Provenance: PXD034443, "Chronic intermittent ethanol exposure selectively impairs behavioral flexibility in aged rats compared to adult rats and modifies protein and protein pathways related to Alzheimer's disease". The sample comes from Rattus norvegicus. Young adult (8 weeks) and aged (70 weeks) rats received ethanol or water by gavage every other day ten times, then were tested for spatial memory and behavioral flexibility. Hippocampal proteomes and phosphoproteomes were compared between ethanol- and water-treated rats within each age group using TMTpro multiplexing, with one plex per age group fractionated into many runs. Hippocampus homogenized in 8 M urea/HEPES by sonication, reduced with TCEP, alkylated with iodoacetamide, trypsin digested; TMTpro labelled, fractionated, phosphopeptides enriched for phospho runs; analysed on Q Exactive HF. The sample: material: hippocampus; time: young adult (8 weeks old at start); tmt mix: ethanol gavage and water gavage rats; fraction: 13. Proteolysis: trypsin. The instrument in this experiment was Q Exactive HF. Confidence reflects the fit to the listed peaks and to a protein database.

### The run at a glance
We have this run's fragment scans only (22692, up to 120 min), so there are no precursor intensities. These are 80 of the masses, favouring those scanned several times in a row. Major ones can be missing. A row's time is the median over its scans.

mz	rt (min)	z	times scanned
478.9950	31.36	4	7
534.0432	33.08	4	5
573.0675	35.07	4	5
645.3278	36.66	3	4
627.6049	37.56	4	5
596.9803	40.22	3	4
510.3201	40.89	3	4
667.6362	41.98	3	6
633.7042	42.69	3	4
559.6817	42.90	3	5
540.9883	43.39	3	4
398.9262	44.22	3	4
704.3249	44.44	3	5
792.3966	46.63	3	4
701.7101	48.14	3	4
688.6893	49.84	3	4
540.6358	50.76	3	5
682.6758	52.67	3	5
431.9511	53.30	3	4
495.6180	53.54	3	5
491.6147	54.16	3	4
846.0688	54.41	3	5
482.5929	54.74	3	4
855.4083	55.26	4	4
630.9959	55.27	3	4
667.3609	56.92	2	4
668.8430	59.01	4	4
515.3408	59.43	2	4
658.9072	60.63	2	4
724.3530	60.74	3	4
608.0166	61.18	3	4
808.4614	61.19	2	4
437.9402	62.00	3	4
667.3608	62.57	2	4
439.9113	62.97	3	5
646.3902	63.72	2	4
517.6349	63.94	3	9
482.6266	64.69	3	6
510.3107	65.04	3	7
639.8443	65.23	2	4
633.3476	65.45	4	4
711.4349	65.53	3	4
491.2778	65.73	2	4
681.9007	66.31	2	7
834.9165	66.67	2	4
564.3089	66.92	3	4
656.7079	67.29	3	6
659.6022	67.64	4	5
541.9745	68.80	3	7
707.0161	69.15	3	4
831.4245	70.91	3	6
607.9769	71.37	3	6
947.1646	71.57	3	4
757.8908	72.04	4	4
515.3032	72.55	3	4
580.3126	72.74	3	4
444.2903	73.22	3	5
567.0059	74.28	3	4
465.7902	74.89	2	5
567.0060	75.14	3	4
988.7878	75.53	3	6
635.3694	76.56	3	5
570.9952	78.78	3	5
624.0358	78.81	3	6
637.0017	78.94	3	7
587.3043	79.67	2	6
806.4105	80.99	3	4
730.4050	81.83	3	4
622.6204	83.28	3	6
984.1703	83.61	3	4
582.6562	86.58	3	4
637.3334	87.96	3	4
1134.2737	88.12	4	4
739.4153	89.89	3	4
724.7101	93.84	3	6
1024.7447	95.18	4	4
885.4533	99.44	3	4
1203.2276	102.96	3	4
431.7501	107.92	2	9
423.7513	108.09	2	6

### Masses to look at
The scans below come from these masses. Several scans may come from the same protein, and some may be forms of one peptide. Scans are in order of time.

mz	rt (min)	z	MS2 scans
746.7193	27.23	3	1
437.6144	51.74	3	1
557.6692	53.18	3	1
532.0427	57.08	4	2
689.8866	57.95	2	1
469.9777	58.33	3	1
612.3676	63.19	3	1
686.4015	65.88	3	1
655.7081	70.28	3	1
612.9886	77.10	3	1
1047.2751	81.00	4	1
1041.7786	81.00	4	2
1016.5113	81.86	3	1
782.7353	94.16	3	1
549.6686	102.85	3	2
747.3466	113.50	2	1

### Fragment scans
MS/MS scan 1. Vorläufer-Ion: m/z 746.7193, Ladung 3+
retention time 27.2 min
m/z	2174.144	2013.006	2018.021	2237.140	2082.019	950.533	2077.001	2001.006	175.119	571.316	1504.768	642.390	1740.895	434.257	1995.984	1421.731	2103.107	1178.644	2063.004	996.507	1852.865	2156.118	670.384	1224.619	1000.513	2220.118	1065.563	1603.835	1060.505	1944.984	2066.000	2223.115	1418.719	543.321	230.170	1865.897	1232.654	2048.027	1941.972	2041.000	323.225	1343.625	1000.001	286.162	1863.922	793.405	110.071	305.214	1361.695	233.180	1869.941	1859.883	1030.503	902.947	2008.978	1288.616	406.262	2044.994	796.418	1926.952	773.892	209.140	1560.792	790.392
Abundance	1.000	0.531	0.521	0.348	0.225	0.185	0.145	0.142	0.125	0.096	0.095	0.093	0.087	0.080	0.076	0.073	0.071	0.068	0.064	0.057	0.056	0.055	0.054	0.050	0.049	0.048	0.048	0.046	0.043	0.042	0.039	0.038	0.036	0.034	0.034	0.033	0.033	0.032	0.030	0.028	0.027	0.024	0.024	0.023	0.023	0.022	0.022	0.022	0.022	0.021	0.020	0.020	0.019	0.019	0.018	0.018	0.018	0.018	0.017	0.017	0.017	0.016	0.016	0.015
Fragment ions:
Imm-H 110.071
y1 175.119
b2 2+ 286.162
tag ion 305.214
a1 406.262
b1 434.257
a2 543.321
b2 571.316
a3 642.390
b3 670.384
y12 2+ 902.947
y5 950.533
b6-CH4SO 996.507
b6 1060.505
y6 1065.563
y7 1178.644
b8-CH4SO 1224.619
b8 1288.616
y9 1421.731
y10-CH4SO 1504.768
y11-CH4SO 1603.835
y12-CH4SO 1740.895
Candidate: (+304.21)-EHVM(+15.99)NEIDNNK(+304.21)DR
Match confidence: 99%
Close rivals: n/a
From: Nucleobindin-2 (Nucb2, Q9JI85)

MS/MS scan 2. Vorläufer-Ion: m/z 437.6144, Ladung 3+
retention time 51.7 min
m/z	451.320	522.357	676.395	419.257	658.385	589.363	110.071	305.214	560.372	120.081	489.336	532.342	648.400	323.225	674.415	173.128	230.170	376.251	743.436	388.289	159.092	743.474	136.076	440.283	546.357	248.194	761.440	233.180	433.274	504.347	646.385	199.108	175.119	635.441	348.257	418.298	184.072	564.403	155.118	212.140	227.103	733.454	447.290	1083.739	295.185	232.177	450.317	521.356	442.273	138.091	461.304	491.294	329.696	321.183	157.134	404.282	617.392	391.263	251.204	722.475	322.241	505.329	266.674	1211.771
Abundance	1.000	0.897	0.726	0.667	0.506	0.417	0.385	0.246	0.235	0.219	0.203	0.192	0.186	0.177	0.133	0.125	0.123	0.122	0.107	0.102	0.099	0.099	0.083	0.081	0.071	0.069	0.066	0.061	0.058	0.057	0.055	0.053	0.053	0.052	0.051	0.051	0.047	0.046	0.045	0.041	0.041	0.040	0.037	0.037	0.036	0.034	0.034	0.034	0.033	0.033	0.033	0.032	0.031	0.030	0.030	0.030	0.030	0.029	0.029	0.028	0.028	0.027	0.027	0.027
Fragment ions:
tag ion 305.214
a1 391.263
b1 419.257
y1 451.320
a2 504.347
y2-NH3 505.329
y2 522.357
b2 532.342
b3 589.363
y3 635.441
a4 648.400
b4-H2O 658.385
b4 676.395
y4 722.475
Candidate: (+304.21)-NLGSIAK(+304.21)
Match confidence: 99%
Close rivals: n/a
From: IQ motif containing GTPase activating protein 1 (Iqgap1, A0A8I6AJK7)

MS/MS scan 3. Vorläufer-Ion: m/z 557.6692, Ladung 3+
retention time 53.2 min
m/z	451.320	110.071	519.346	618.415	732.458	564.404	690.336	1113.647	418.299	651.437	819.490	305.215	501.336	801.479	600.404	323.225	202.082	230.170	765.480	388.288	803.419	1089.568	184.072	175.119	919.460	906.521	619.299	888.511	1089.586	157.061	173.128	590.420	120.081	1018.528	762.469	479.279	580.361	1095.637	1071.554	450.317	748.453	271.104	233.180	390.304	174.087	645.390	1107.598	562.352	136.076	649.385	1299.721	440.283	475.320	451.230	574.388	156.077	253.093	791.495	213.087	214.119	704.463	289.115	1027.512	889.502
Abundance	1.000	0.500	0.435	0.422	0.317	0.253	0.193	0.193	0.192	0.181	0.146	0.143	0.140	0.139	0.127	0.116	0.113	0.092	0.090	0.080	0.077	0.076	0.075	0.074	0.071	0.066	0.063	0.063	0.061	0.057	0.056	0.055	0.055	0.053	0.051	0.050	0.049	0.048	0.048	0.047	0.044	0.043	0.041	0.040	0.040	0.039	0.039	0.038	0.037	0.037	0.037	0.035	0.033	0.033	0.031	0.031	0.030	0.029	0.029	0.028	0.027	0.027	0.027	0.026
Fragment ions:
int. NS-CO 174.087
int. NS-H2O 184.072
int. NS 202.082
int. VN 214.119
int. NSS-H2O 271.104
int. NSS 289.115
tag ion 305.215
a1 390.304
b1 418.299
y1 451.320
b2-H2O 501.336
b2 519.346
y2 564.404
a3 590.420
b3-H2O 600.404
b3 618.415
y3 651.437
a4 704.463
b4 732.458
y4-NH3 748.453
y4 765.480
a5 791.495
b5-H2O 801.479
b5 819.490
b6-H2O 888.511
b6-NH3 889.502
b6 906.521
b8-H2O 1089.586
b8 1107.598
Candidate: (+304.21)-LTVNSSNSIK(+304.21)
Match confidence: 99%
Close rivals: n/a
From: Neural cell adhesion molecule L1-like protein (Chl1, A0A8I5Y8T8)

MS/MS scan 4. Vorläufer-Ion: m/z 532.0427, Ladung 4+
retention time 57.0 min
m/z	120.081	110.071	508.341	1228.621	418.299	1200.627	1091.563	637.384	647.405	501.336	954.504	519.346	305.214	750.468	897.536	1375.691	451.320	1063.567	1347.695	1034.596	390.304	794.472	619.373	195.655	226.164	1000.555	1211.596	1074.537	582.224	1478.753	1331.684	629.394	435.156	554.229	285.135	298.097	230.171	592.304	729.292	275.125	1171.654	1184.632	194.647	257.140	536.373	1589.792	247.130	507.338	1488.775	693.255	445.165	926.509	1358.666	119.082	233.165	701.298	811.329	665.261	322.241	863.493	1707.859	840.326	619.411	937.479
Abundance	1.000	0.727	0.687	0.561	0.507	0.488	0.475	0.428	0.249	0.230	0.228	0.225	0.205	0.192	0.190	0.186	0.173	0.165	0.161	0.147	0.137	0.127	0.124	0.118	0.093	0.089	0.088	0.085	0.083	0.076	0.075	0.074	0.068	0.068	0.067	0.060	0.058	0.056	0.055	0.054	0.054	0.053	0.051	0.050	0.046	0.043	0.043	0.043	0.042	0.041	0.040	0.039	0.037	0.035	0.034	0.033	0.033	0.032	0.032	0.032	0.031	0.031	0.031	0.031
Fragment ions:
Imm-H 110.071
Imm-F 120.081
y1 2+ 226.164
int. HH-CO 247.130
int. HF-CO 257.140
int. HH 275.125
int. HF 285.135
int. C(+57.02)H 298.097
tag ion 305.214
a1 390.304
b1 418.299
int. C(+57.02)HH 435.156
int. FC(+57.02)H 445.165
y1 451.320
b2-H2O 501.336
y2 508.341
b2 519.346
int. FC(+57.02)HH 582.224
y3-H2O 619.373
a3 619.411
b3-H2O 629.394
y3 637.384
b3 647.405
y4 750.468
b4 794.472
y5 897.536
a5 926.509
b5-NH3 937.479
b5 954.504
y6 1034.596
a6 1063.567
b6-NH3 1074.537
b6 1091.563
y7 1171.654
a7 1200.627
b7-NH3 1211.596
b7 1228.621
y8 1331.684
a8 1347.695
b8-NH3 1358.666
b8 1375.691
y9 1478.753
b9 1488.775
y10-NH3 1589.792
y11 1707.859
Candidate: (+304.21)-ITQFC(+57.02)HHFLEGK(+304.21)
Match confidence: 99%
Close rivals: n/a
From: Protein disulfide-isomerase (P4hb, P04785)

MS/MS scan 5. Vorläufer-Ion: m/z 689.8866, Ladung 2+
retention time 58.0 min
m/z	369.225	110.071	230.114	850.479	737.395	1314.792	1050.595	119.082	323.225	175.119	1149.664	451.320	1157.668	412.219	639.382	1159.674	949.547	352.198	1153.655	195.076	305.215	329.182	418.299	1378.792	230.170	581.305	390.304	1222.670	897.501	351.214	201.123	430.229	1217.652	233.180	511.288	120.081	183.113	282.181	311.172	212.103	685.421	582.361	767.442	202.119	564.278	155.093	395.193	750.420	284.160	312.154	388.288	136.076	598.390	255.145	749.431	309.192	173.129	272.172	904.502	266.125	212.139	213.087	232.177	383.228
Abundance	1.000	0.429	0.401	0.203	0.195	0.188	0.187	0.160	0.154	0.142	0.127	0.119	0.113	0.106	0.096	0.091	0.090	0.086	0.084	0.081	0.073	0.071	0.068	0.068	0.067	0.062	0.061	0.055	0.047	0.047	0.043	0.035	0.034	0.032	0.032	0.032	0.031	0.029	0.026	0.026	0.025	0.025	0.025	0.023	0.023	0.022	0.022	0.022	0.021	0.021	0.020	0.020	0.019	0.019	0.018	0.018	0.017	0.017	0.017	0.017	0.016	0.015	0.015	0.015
Fragment ions:
int. VT-CO 173.129
y1 175.119
int. VT-H2O 183.113
int. VT 201.123
a2 202.119
b2-H2O 212.103
b2-NH3 213.087
b2 230.114
y2-NH3 255.145
y2 272.172
b3-H2O 311.172
b3-NH3 312.154
b3 329.182
y3-H2O 351.214
y3-NH3 352.198
y3 369.225
b4-H2O 412.219
b4 430.229
b5-H2O 511.288
y5-NH3 564.278
y5 581.305
y7 737.395
y8 850.479
y9 949.547
y10 1050.595
y11 1149.664
Candidate: TQVTVLGVPDPPR
Match confidence: 99%
Close rivals: n/a
From: Neural cell adhesion molecule L1-like protein (Chl1, A0A8I5Y8T8)

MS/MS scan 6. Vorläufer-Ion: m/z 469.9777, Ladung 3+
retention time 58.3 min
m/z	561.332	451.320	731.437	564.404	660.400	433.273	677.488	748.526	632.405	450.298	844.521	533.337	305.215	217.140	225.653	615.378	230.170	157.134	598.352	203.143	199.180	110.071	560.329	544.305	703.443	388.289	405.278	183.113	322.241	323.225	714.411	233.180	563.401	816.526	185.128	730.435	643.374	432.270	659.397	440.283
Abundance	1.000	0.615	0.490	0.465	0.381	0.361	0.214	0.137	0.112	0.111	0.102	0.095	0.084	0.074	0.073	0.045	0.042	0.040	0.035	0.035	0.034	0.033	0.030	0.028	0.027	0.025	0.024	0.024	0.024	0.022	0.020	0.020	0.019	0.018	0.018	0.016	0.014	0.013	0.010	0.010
Fragment ions:
int. AL-CO 157.134
int. AL 185.128
tag ion 305.215
a1 405.278
b1 433.273
y1 451.320
a2 533.337
b2-NH3 544.305
b2 561.332
y2 564.404
a3 632.405
b3-NH3 643.374
b3 660.400
y3 677.488
a4 703.443
b4-NH3 714.411
b4 731.437
y4 748.526
a5 816.526
b5 844.521
Candidate: (+304.21)-QQVALLK(+304.21)
Match confidence: 99%
Close rivals: n/a
From: Aminoacyl tRNA synthetase complex-interacting multifunctional protein 1 (Aimp1, Q4G079)

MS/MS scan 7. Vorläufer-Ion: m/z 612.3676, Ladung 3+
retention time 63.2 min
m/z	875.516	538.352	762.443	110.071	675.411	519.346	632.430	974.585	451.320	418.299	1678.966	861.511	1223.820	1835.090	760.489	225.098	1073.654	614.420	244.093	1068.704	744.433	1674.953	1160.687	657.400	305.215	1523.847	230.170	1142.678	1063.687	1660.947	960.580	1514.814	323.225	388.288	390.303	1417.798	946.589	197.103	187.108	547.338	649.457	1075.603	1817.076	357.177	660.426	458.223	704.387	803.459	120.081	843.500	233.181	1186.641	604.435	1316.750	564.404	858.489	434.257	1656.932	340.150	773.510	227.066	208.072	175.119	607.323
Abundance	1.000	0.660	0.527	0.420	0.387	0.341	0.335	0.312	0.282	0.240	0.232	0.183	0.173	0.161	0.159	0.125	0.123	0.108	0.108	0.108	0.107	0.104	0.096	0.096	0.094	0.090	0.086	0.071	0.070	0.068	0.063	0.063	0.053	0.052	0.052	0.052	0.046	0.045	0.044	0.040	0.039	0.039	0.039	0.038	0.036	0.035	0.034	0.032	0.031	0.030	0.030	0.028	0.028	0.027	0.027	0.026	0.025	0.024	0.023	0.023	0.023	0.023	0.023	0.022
Fragment ions:
Imm-H 110.071
int. VS 187.108
int. SH-CO 197.103
int. SH 225.098
int. QD 244.093
tag ion 305.215
int. LQD 357.177
a1 390.303
b1 418.299
y1 451.320
int. TLQD 458.223
b2 519.346
y2 538.352
a3 604.435
b3-H2O 614.420
b3 632.430
y3-H2O 657.400
y3 675.411
y4-H2O 744.433
b4 760.489
y4 762.443
y5-H2O 843.500
b5-NH3 858.489
y5 861.511
b5 875.516
a6 946.589
y6 960.580
b6 974.585
b7 1073.654
y7 1075.603
b8-H2O 1142.678
b8 1160.687
y8-NH3 1186.641
y9 1316.750
y10 1417.798
parent 1835.090
Candidate: (+304.21)-ITLQDVVSHSK(+304.21)
Match confidence: 99%
Close rivals: n/a
From: IQ motif containing GTPase activating protein 1 (Iqgap1, A0A8I6AJK7)

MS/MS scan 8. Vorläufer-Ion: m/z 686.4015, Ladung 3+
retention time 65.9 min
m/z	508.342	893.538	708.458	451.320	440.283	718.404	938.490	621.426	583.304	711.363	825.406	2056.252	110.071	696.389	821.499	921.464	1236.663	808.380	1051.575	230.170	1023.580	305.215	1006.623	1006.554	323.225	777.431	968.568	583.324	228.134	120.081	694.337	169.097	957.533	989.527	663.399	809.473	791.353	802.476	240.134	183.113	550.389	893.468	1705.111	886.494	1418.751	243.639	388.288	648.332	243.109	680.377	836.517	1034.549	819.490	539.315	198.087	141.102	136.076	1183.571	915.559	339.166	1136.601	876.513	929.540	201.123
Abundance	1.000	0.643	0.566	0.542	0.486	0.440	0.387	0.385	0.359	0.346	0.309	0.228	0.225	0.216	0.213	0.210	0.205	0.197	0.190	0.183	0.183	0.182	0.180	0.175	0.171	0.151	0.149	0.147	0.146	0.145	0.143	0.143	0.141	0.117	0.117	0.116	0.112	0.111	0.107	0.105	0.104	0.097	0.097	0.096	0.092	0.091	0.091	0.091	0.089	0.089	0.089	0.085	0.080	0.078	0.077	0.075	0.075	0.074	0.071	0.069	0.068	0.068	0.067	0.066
Fragment ions:
Imm-Y 136.076
tag ion 305.215
y1 451.320
y2 508.342
y3 621.426
y4 708.458
y5-NH3 819.490
y5 836.517
y6-NH3 876.513
y6 893.538
b5-NH3 921.464
b5 938.490
y7 1006.623
a6 1023.580
b6-NH3 1034.549
b6 1051.575
b10-H2O 1418.751
Candidate: (+304.21)-LNQYDLLGQSIGK(+304.21)
Match confidence: 99%
Close rivals: n/a
From: Gamma-aminobutyric acid receptor subunit alpha-2 (Gabra2, P23576)

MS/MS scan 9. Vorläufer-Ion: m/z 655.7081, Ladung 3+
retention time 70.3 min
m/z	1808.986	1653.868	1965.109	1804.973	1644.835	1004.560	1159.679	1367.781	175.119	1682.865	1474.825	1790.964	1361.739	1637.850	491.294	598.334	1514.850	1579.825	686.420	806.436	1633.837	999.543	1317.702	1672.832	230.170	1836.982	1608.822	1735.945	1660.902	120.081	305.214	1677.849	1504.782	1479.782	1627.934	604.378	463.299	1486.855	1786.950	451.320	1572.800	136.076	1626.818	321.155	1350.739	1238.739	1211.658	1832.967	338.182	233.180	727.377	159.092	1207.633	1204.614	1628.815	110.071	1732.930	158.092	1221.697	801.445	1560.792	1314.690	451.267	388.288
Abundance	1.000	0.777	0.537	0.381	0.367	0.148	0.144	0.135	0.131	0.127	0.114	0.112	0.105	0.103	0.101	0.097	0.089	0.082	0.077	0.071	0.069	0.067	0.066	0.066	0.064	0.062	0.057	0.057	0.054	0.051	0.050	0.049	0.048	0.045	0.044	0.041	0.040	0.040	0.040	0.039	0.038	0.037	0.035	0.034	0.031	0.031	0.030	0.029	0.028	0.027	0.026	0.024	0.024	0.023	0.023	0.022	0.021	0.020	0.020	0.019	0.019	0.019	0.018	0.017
Fragment ions:
Imm-F 120.081
Imm-Y 136.076
y1-NH3 158.092
Imm-W 159.092
y1 175.119
tag ion 305.214
y2-NH3 321.155
y2 338.182
y3 451.267
a1 463.299
b1 491.294
y4 598.334
b2 604.378
y5 727.377
b4 806.436
y6 1159.679
b5 1238.739
y8 1361.739
b6 1367.781
y9 1474.825
a7 1486.855
b7 1514.850
b8 1627.934
parent 1965.109
Candidate: (+304.21)-WISDK(+304.21)EFIYR
Match confidence: 99%
Close rivals: n/a
From: A-type potassium channel modulatory protein DPP6 (Dpp6, P46101)

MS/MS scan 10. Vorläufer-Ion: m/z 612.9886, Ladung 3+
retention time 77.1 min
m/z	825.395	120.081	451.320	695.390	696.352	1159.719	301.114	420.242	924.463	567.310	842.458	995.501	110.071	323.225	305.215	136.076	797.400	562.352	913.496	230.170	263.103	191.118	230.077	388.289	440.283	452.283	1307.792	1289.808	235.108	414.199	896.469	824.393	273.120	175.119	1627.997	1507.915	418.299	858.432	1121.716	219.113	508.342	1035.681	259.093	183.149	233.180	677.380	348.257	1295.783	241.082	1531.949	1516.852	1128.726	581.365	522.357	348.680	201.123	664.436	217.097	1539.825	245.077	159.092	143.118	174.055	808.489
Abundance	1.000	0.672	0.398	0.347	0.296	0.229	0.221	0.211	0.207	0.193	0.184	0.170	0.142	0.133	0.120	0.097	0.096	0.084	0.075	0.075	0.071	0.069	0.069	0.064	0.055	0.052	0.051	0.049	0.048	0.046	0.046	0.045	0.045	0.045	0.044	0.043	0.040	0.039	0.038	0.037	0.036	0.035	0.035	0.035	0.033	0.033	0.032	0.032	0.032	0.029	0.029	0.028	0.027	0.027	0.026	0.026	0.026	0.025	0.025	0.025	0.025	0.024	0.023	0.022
Fragment ions:
Imm-F 120.081
int. AF-CO 191.118
int. AF 219.113
int. FD-CO 235.108
int. EE-H2O 241.082
int. DE 245.077
int. EE 259.093
int. FD 263.103
tag ion 305.215
b1 420.242
y1 451.320
y2-H2O 562.352
b2 567.310
y3-H2O 677.380
y3 695.390
b3 696.352
a4 797.400
b4 825.395
y4 842.458
y5-NH3 896.469
y5 913.496
b5 924.463
b6 995.501
Candidate: (+304.21)-N(+0.98)FEEVAFDEK(+304.21)
Match confidence: 99%
Close rivals: n/a
From: Protein disulfide-isomerase (P4hb, P04785)

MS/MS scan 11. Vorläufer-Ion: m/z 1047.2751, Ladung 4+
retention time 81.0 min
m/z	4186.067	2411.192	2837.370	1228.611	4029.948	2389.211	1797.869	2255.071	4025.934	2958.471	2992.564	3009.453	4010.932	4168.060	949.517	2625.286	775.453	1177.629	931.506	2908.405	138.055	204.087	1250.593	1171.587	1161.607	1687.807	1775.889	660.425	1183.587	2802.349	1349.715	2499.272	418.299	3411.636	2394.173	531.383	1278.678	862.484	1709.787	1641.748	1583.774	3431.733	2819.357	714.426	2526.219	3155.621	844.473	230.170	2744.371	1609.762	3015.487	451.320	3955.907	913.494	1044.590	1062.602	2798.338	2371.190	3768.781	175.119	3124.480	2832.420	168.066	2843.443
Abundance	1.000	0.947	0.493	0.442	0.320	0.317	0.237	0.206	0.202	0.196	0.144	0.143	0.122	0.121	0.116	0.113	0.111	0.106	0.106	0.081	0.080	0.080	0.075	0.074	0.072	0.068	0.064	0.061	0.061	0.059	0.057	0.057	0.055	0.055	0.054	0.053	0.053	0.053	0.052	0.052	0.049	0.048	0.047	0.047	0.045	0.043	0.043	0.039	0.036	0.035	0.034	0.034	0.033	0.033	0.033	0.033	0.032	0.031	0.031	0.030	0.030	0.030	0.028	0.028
Fragment ions:
y1 175.119
b1 418.299
b2 531.383
b3 660.425
y6 714.426
b4 775.453
b5-H2O 844.473
b5 862.484
b6-H2O 931.506
b6 949.517
b7-H2O 1044.590
b7 1062.602
y10 1171.587
b8 1177.629
y11 1228.611
b9 1278.678
b10 1349.715
y16 1687.807
b14 1775.889
y20-NH3 2394.173
y20 2411.192
b18 2499.272
y21 2526.219
y22 2625.286
b21 2744.371
y24-H2O 2819.357
y24 2837.370
b22 2843.443
y25 2908.405
b23 2958.471
y26 3009.453
b24 3015.487
y27 3124.480
y30 3411.636
y33 3768.781
parent 4186.067
Candidate: (+304.21)-LLEDSSLDTAPDVDPGK(+304.21)DSSAVDGPC(+57.02)AEVLAQQR + a sodium ion in place of a proton (+21.982 Da) (site open)
Match confidence: 90%
Close rivals: n/a
From: RAS protein activator like 1 (Rasal1, D3ZHY9)

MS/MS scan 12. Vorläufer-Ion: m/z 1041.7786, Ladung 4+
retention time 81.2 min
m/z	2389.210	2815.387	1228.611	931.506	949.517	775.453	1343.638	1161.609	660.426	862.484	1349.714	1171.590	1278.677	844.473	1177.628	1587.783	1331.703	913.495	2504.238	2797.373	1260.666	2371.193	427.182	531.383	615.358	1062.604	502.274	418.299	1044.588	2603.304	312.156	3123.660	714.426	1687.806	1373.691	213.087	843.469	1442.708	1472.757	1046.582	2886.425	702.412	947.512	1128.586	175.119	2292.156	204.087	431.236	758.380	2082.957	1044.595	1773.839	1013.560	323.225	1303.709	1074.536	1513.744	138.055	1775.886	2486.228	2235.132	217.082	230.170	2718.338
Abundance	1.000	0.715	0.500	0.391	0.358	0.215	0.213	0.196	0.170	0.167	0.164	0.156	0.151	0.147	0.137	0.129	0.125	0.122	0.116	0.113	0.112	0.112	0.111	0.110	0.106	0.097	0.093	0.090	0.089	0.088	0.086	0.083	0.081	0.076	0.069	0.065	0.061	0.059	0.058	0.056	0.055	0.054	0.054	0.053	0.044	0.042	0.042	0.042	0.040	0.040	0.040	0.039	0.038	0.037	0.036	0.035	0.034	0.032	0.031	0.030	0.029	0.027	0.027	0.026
Relative to scan 11, the neutral mass is about 21.99 Da lighter. The peaks in common include scan 11's b9, b10, b14, y1, y6, y10, y11 and y16. Shifted by that mass: that scan's y20 to 2389.210, y21 to 2504.238, y22 to 2603.304, y24 to 2815.387, y25 to 2886.425.
Fragment ions:
y1 175.119
int. PD 213.087
int. DT 217.082
int. PDV 312.156
b1 418.299
int. PDVD 427.182
y3 431.236
y4 502.274
b2 531.383
y5 615.358
b3 660.426
int. DPGK(+304.21) 702.412
y6 714.426
b4 775.453
y7 843.469
b5-H2O 844.473
b5 862.484
b6-H2O 931.506
b6 949.517
b7-H2O 1044.588
b7 1062.604
y9 1074.536
y10 1171.590
b8 1177.628
y11 1228.611
b9-H2O 1260.666
b9 1278.677
b10-H2O 1331.703
y12 1343.638
b10 1349.714
y13 1442.708
y14 1513.744
y16 1687.806
b14 1775.886
y18 2235.132
y19 2292.156
y20-H2O 2371.193
y20 2389.210
y21-H2O 2486.228
y21 2504.238
y22 2603.304
y23 2718.338
y24-H2O 2797.373
y24 2815.387
y25 2886.425
Candidate: (+304.21)-LLEDSSLDTAPDVDPGK(+304.21)DSSAVDGPC(+57.02)AEVLAQQR
Match confidence: 99%
Close rivals: n/a
From: RAS protein activator like 1 (Rasal1, D3ZHY9)

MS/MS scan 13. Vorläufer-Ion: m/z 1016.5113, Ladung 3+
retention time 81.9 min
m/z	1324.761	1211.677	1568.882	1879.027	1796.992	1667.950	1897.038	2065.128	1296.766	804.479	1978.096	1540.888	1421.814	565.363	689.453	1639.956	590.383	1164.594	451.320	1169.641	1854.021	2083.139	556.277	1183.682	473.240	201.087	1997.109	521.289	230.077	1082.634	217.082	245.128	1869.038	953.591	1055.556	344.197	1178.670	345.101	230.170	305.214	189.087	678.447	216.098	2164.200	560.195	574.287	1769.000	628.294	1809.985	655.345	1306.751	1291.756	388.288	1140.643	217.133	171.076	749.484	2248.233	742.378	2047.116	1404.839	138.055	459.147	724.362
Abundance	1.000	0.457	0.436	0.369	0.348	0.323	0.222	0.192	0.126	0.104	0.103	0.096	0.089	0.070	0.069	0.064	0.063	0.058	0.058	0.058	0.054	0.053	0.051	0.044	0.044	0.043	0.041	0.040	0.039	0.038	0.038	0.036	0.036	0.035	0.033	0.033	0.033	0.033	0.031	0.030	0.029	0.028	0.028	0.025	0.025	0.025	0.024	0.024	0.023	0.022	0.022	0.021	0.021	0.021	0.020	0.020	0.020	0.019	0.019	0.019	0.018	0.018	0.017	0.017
Fragment ions:
int. TS-H2O 171.076
int. TS 189.087
y2-H2O 201.087
int. NT 216.098
int. SE 217.082
int. PF-CO 217.133
int. ND 230.077
int. PF 245.128
tag ion 305.214
int. PFV 344.197
int. NDDN 459.147
int. PFVE 473.240
b2 521.289
int. PFVET 574.287
int. K(+304.21)EEI 804.479
b3 953.591
b4 1082.634
a5 1183.682
b5 1211.677
a6 1296.766
b6-H2O 1306.751
b6 1324.761
b7 1421.814
a8 1540.888
b8 1568.882
a9 1639.956
b9 1667.950
a10 1769.000
b10 1796.992
b12 1997.109
Candidate: (+304.21)-TDK(+304.21)EEIPFVETVSVNDDNTSEA
Match confidence: 90%
Close rivals: n/a
From: Nuclear receptor interacting protein 3 (Nrip3, D4A2K5)

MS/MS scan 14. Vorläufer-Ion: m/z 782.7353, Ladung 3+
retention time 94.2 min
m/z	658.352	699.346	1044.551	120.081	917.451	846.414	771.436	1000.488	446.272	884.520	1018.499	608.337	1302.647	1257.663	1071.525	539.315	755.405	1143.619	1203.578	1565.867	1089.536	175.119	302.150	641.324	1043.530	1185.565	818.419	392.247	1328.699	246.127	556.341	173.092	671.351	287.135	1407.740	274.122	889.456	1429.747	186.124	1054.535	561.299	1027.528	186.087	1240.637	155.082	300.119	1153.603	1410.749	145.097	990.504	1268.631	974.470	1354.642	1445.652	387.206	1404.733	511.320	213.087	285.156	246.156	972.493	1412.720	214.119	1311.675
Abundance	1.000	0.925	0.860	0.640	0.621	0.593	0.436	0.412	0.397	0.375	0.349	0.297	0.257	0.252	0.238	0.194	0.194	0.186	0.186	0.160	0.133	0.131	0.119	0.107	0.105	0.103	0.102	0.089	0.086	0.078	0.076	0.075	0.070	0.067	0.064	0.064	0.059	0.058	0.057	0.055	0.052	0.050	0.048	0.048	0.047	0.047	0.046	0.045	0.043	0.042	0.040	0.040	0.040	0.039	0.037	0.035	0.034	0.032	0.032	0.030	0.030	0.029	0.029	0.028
Fragment ions:
Imm-F 120.081
int. AT-CO 145.097
int. AT-H2O 155.082
int. AT 173.092
y1 175.119
int. AN 186.087
int. NV-CO 186.124
int. PD 213.087
int. NV 214.119
int. C(+57.02)L-CO 246.127
y2 246.156
int. C(+57.02)L 274.122
int. ANV 285.156
int. TAN 287.135
int. PDS 300.119
int. C(+57.02)LL 387.206
b1 392.247
y4 446.272
a2 511.320
b2 539.315
y5 561.299
y6-NH3 641.324
y6 658.352
a3 671.351
b3 699.346
y7 771.436
a4 818.419
b4 846.414
y8 884.520
a5 889.456
b5 917.451
a6 990.504
b6-H2O 1000.488
b6 1018.499
y9-NH3 1027.528
y9 1044.551
b7-H2O 1071.525
b7 1089.536
y10 1143.619
b8-H2O 1185.565
b8 1203.578
y11-NH3 1240.637
y11 1257.663
b9 1302.647
y12-NH3 1311.675
y12 1328.699
y13-NH3 1412.720
y13 1429.747
b10-NH3 1445.652
Candidate: (+304.21)-SFC(+57.02)FATANVC(+57.02)LLPDSLAR
Match confidence: 99%
Close rivals: n/a
From: Sphingomyelin phosphodiesterase 3 (Smpd3, O35049)

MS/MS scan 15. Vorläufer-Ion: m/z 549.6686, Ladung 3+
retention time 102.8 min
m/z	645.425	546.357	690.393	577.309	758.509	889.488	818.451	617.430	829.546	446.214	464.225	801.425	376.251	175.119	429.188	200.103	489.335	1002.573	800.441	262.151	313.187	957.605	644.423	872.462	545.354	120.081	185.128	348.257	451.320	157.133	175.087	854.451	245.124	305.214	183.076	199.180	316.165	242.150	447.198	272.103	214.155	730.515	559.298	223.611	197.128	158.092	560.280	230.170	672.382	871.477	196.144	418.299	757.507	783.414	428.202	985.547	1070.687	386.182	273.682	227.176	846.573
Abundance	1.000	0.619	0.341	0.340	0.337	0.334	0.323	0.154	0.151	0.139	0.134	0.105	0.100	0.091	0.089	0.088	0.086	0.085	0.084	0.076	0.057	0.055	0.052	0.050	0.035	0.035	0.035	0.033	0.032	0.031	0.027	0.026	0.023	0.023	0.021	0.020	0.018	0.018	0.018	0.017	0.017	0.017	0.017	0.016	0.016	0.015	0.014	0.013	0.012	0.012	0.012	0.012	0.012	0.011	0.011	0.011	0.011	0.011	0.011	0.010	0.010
Fragment ions:
int. LA-CO 157.133
y1-NH3 158.092
y1 175.119
int. LA 185.128
int. LI-CO 199.180
int. AQ 200.103
int. QL-CO 214.155
y3-H2O 2+ 223.611
int. LI 227.176
int. QL 242.150
y2-NH3 245.124
y2 262.151
tag ion 305.214
int. LAQ 313.187
int. IW(+15.99) 316.165
a1 348.257
b1 376.251
y3-H2O 446.214
y3-NH3 447.198
y3 464.225
b2 489.335
b3 546.357
y4-H2O 559.298
y4-NH3 560.280
y4 577.309
a4 617.430
b4 645.425
y5-H2O 672.382
y5 690.393
a5 730.515
b5 758.509
y6-H2O 800.441
y6-NH3 801.425
y6 818.451
b6 829.546
y7-H2O 871.477
y7-NH3 872.462
y7 889.488
b7 957.605
y8-NH3 985.547
y8 1002.573
b8 1070.687
Candidate: (+304.21)-ALGVLAQLIW(+15.99)SR
Match confidence: 90%
Close rivals: n/a
From: Citrate synthase, mitochondrial (Cs, Q8VHF5)

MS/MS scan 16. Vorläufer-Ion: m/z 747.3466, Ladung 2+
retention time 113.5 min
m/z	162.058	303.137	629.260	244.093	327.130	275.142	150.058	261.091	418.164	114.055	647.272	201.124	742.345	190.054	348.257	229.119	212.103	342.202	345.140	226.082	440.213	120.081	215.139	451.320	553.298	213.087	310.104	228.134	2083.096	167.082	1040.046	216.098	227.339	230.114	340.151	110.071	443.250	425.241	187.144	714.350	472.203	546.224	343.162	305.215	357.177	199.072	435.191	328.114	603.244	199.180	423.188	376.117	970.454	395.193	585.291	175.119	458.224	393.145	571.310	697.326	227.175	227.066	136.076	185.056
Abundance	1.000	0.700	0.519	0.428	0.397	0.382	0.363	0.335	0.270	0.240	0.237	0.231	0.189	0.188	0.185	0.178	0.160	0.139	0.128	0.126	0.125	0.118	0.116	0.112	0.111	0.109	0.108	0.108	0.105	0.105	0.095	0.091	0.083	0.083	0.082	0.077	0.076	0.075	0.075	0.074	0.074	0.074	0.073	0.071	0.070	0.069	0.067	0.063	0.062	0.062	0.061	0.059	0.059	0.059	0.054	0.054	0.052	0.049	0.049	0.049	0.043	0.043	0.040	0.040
Fragment ions: nothing assigned
Candidate: unidentified

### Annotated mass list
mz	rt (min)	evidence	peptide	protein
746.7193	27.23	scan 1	(+304.21)-EHVM(+15.99)NEIDNNK(+304.21)DR	Nucb2
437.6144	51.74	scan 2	(+304.21)-NLGSIAK(+304.21)	Iqgap1
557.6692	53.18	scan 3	(+304.21)-LTVNSSNSIK(+304.21)	Chl1
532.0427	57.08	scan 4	(+304.21)-ITQFC(+57.02)HHFLEGK(+304.21)	P4hb
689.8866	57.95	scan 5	TQVTVLGVPDPPR	Chl1
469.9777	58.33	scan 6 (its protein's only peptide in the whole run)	(+304.21)-QQVALLK(+304.21)	Aimp1 (rests on one peptide)
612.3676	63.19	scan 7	(+304.21)-ITLQDVVSHSK(+304.21)	Iqgap1
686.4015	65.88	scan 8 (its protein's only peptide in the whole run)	(+304.21)-LNQYDLLGQSIGK(+304.21)	Gabra2 (rests on one peptide)
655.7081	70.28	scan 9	(+304.21)-WISDK(+304.21)EFIYR	Dpp6
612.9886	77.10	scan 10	(+304.21)-N(+0.98)FEEVAFDEK(+304.21)	P4hb
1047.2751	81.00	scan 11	(+304.21)-LLEDSSLDTAPDVDPGK(+304.21)DSSAVDGPC(+57.02)AEVLAQQR with a sodium ion in place of a proton (+21.982 Da); the site is not settled	Rasal1
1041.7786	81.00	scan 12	(+304.21)-LLEDSSLDTAPDVDPGK(+304.21)DSSAVDGPC(+57.02)AEVLAQQR	Rasal1
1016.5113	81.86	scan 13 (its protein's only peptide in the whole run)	(+304.21)-TDK(+304.21)EEIPFVETVSVNDDNTSEA	Nrip3 (rests on one peptide)
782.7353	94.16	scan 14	(+304.21)-SFC(+57.02)FATANVC(+57.02)LLPDSLAR	Smpd3
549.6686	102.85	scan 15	(+304.21)-ALGVLAQLIW(+15.99)SR	Cs
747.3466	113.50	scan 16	unassigned	-

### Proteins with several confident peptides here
- Scans 2 and 7: 2 peptides of IQ motif containing GTPase activating protein 1 (Iqgap1, A0A8I6AJK7). These scans cover residues 1044-1054 and 1343-1349 of its 1776 residues.
- Scans 3 and 5: 2 peptides of Neural cell adhesion molecule L1-like protein (Chl1, A0A8I5Y8T8). These scans cover residues 222-231 and 604-616 of its 1209 residues.
- Scans 4 and 10: 2 peptides of Protein disulfide-isomerase (P4hb, P04785). These scans cover residues 341-352 and 378-387 of its 509 residues.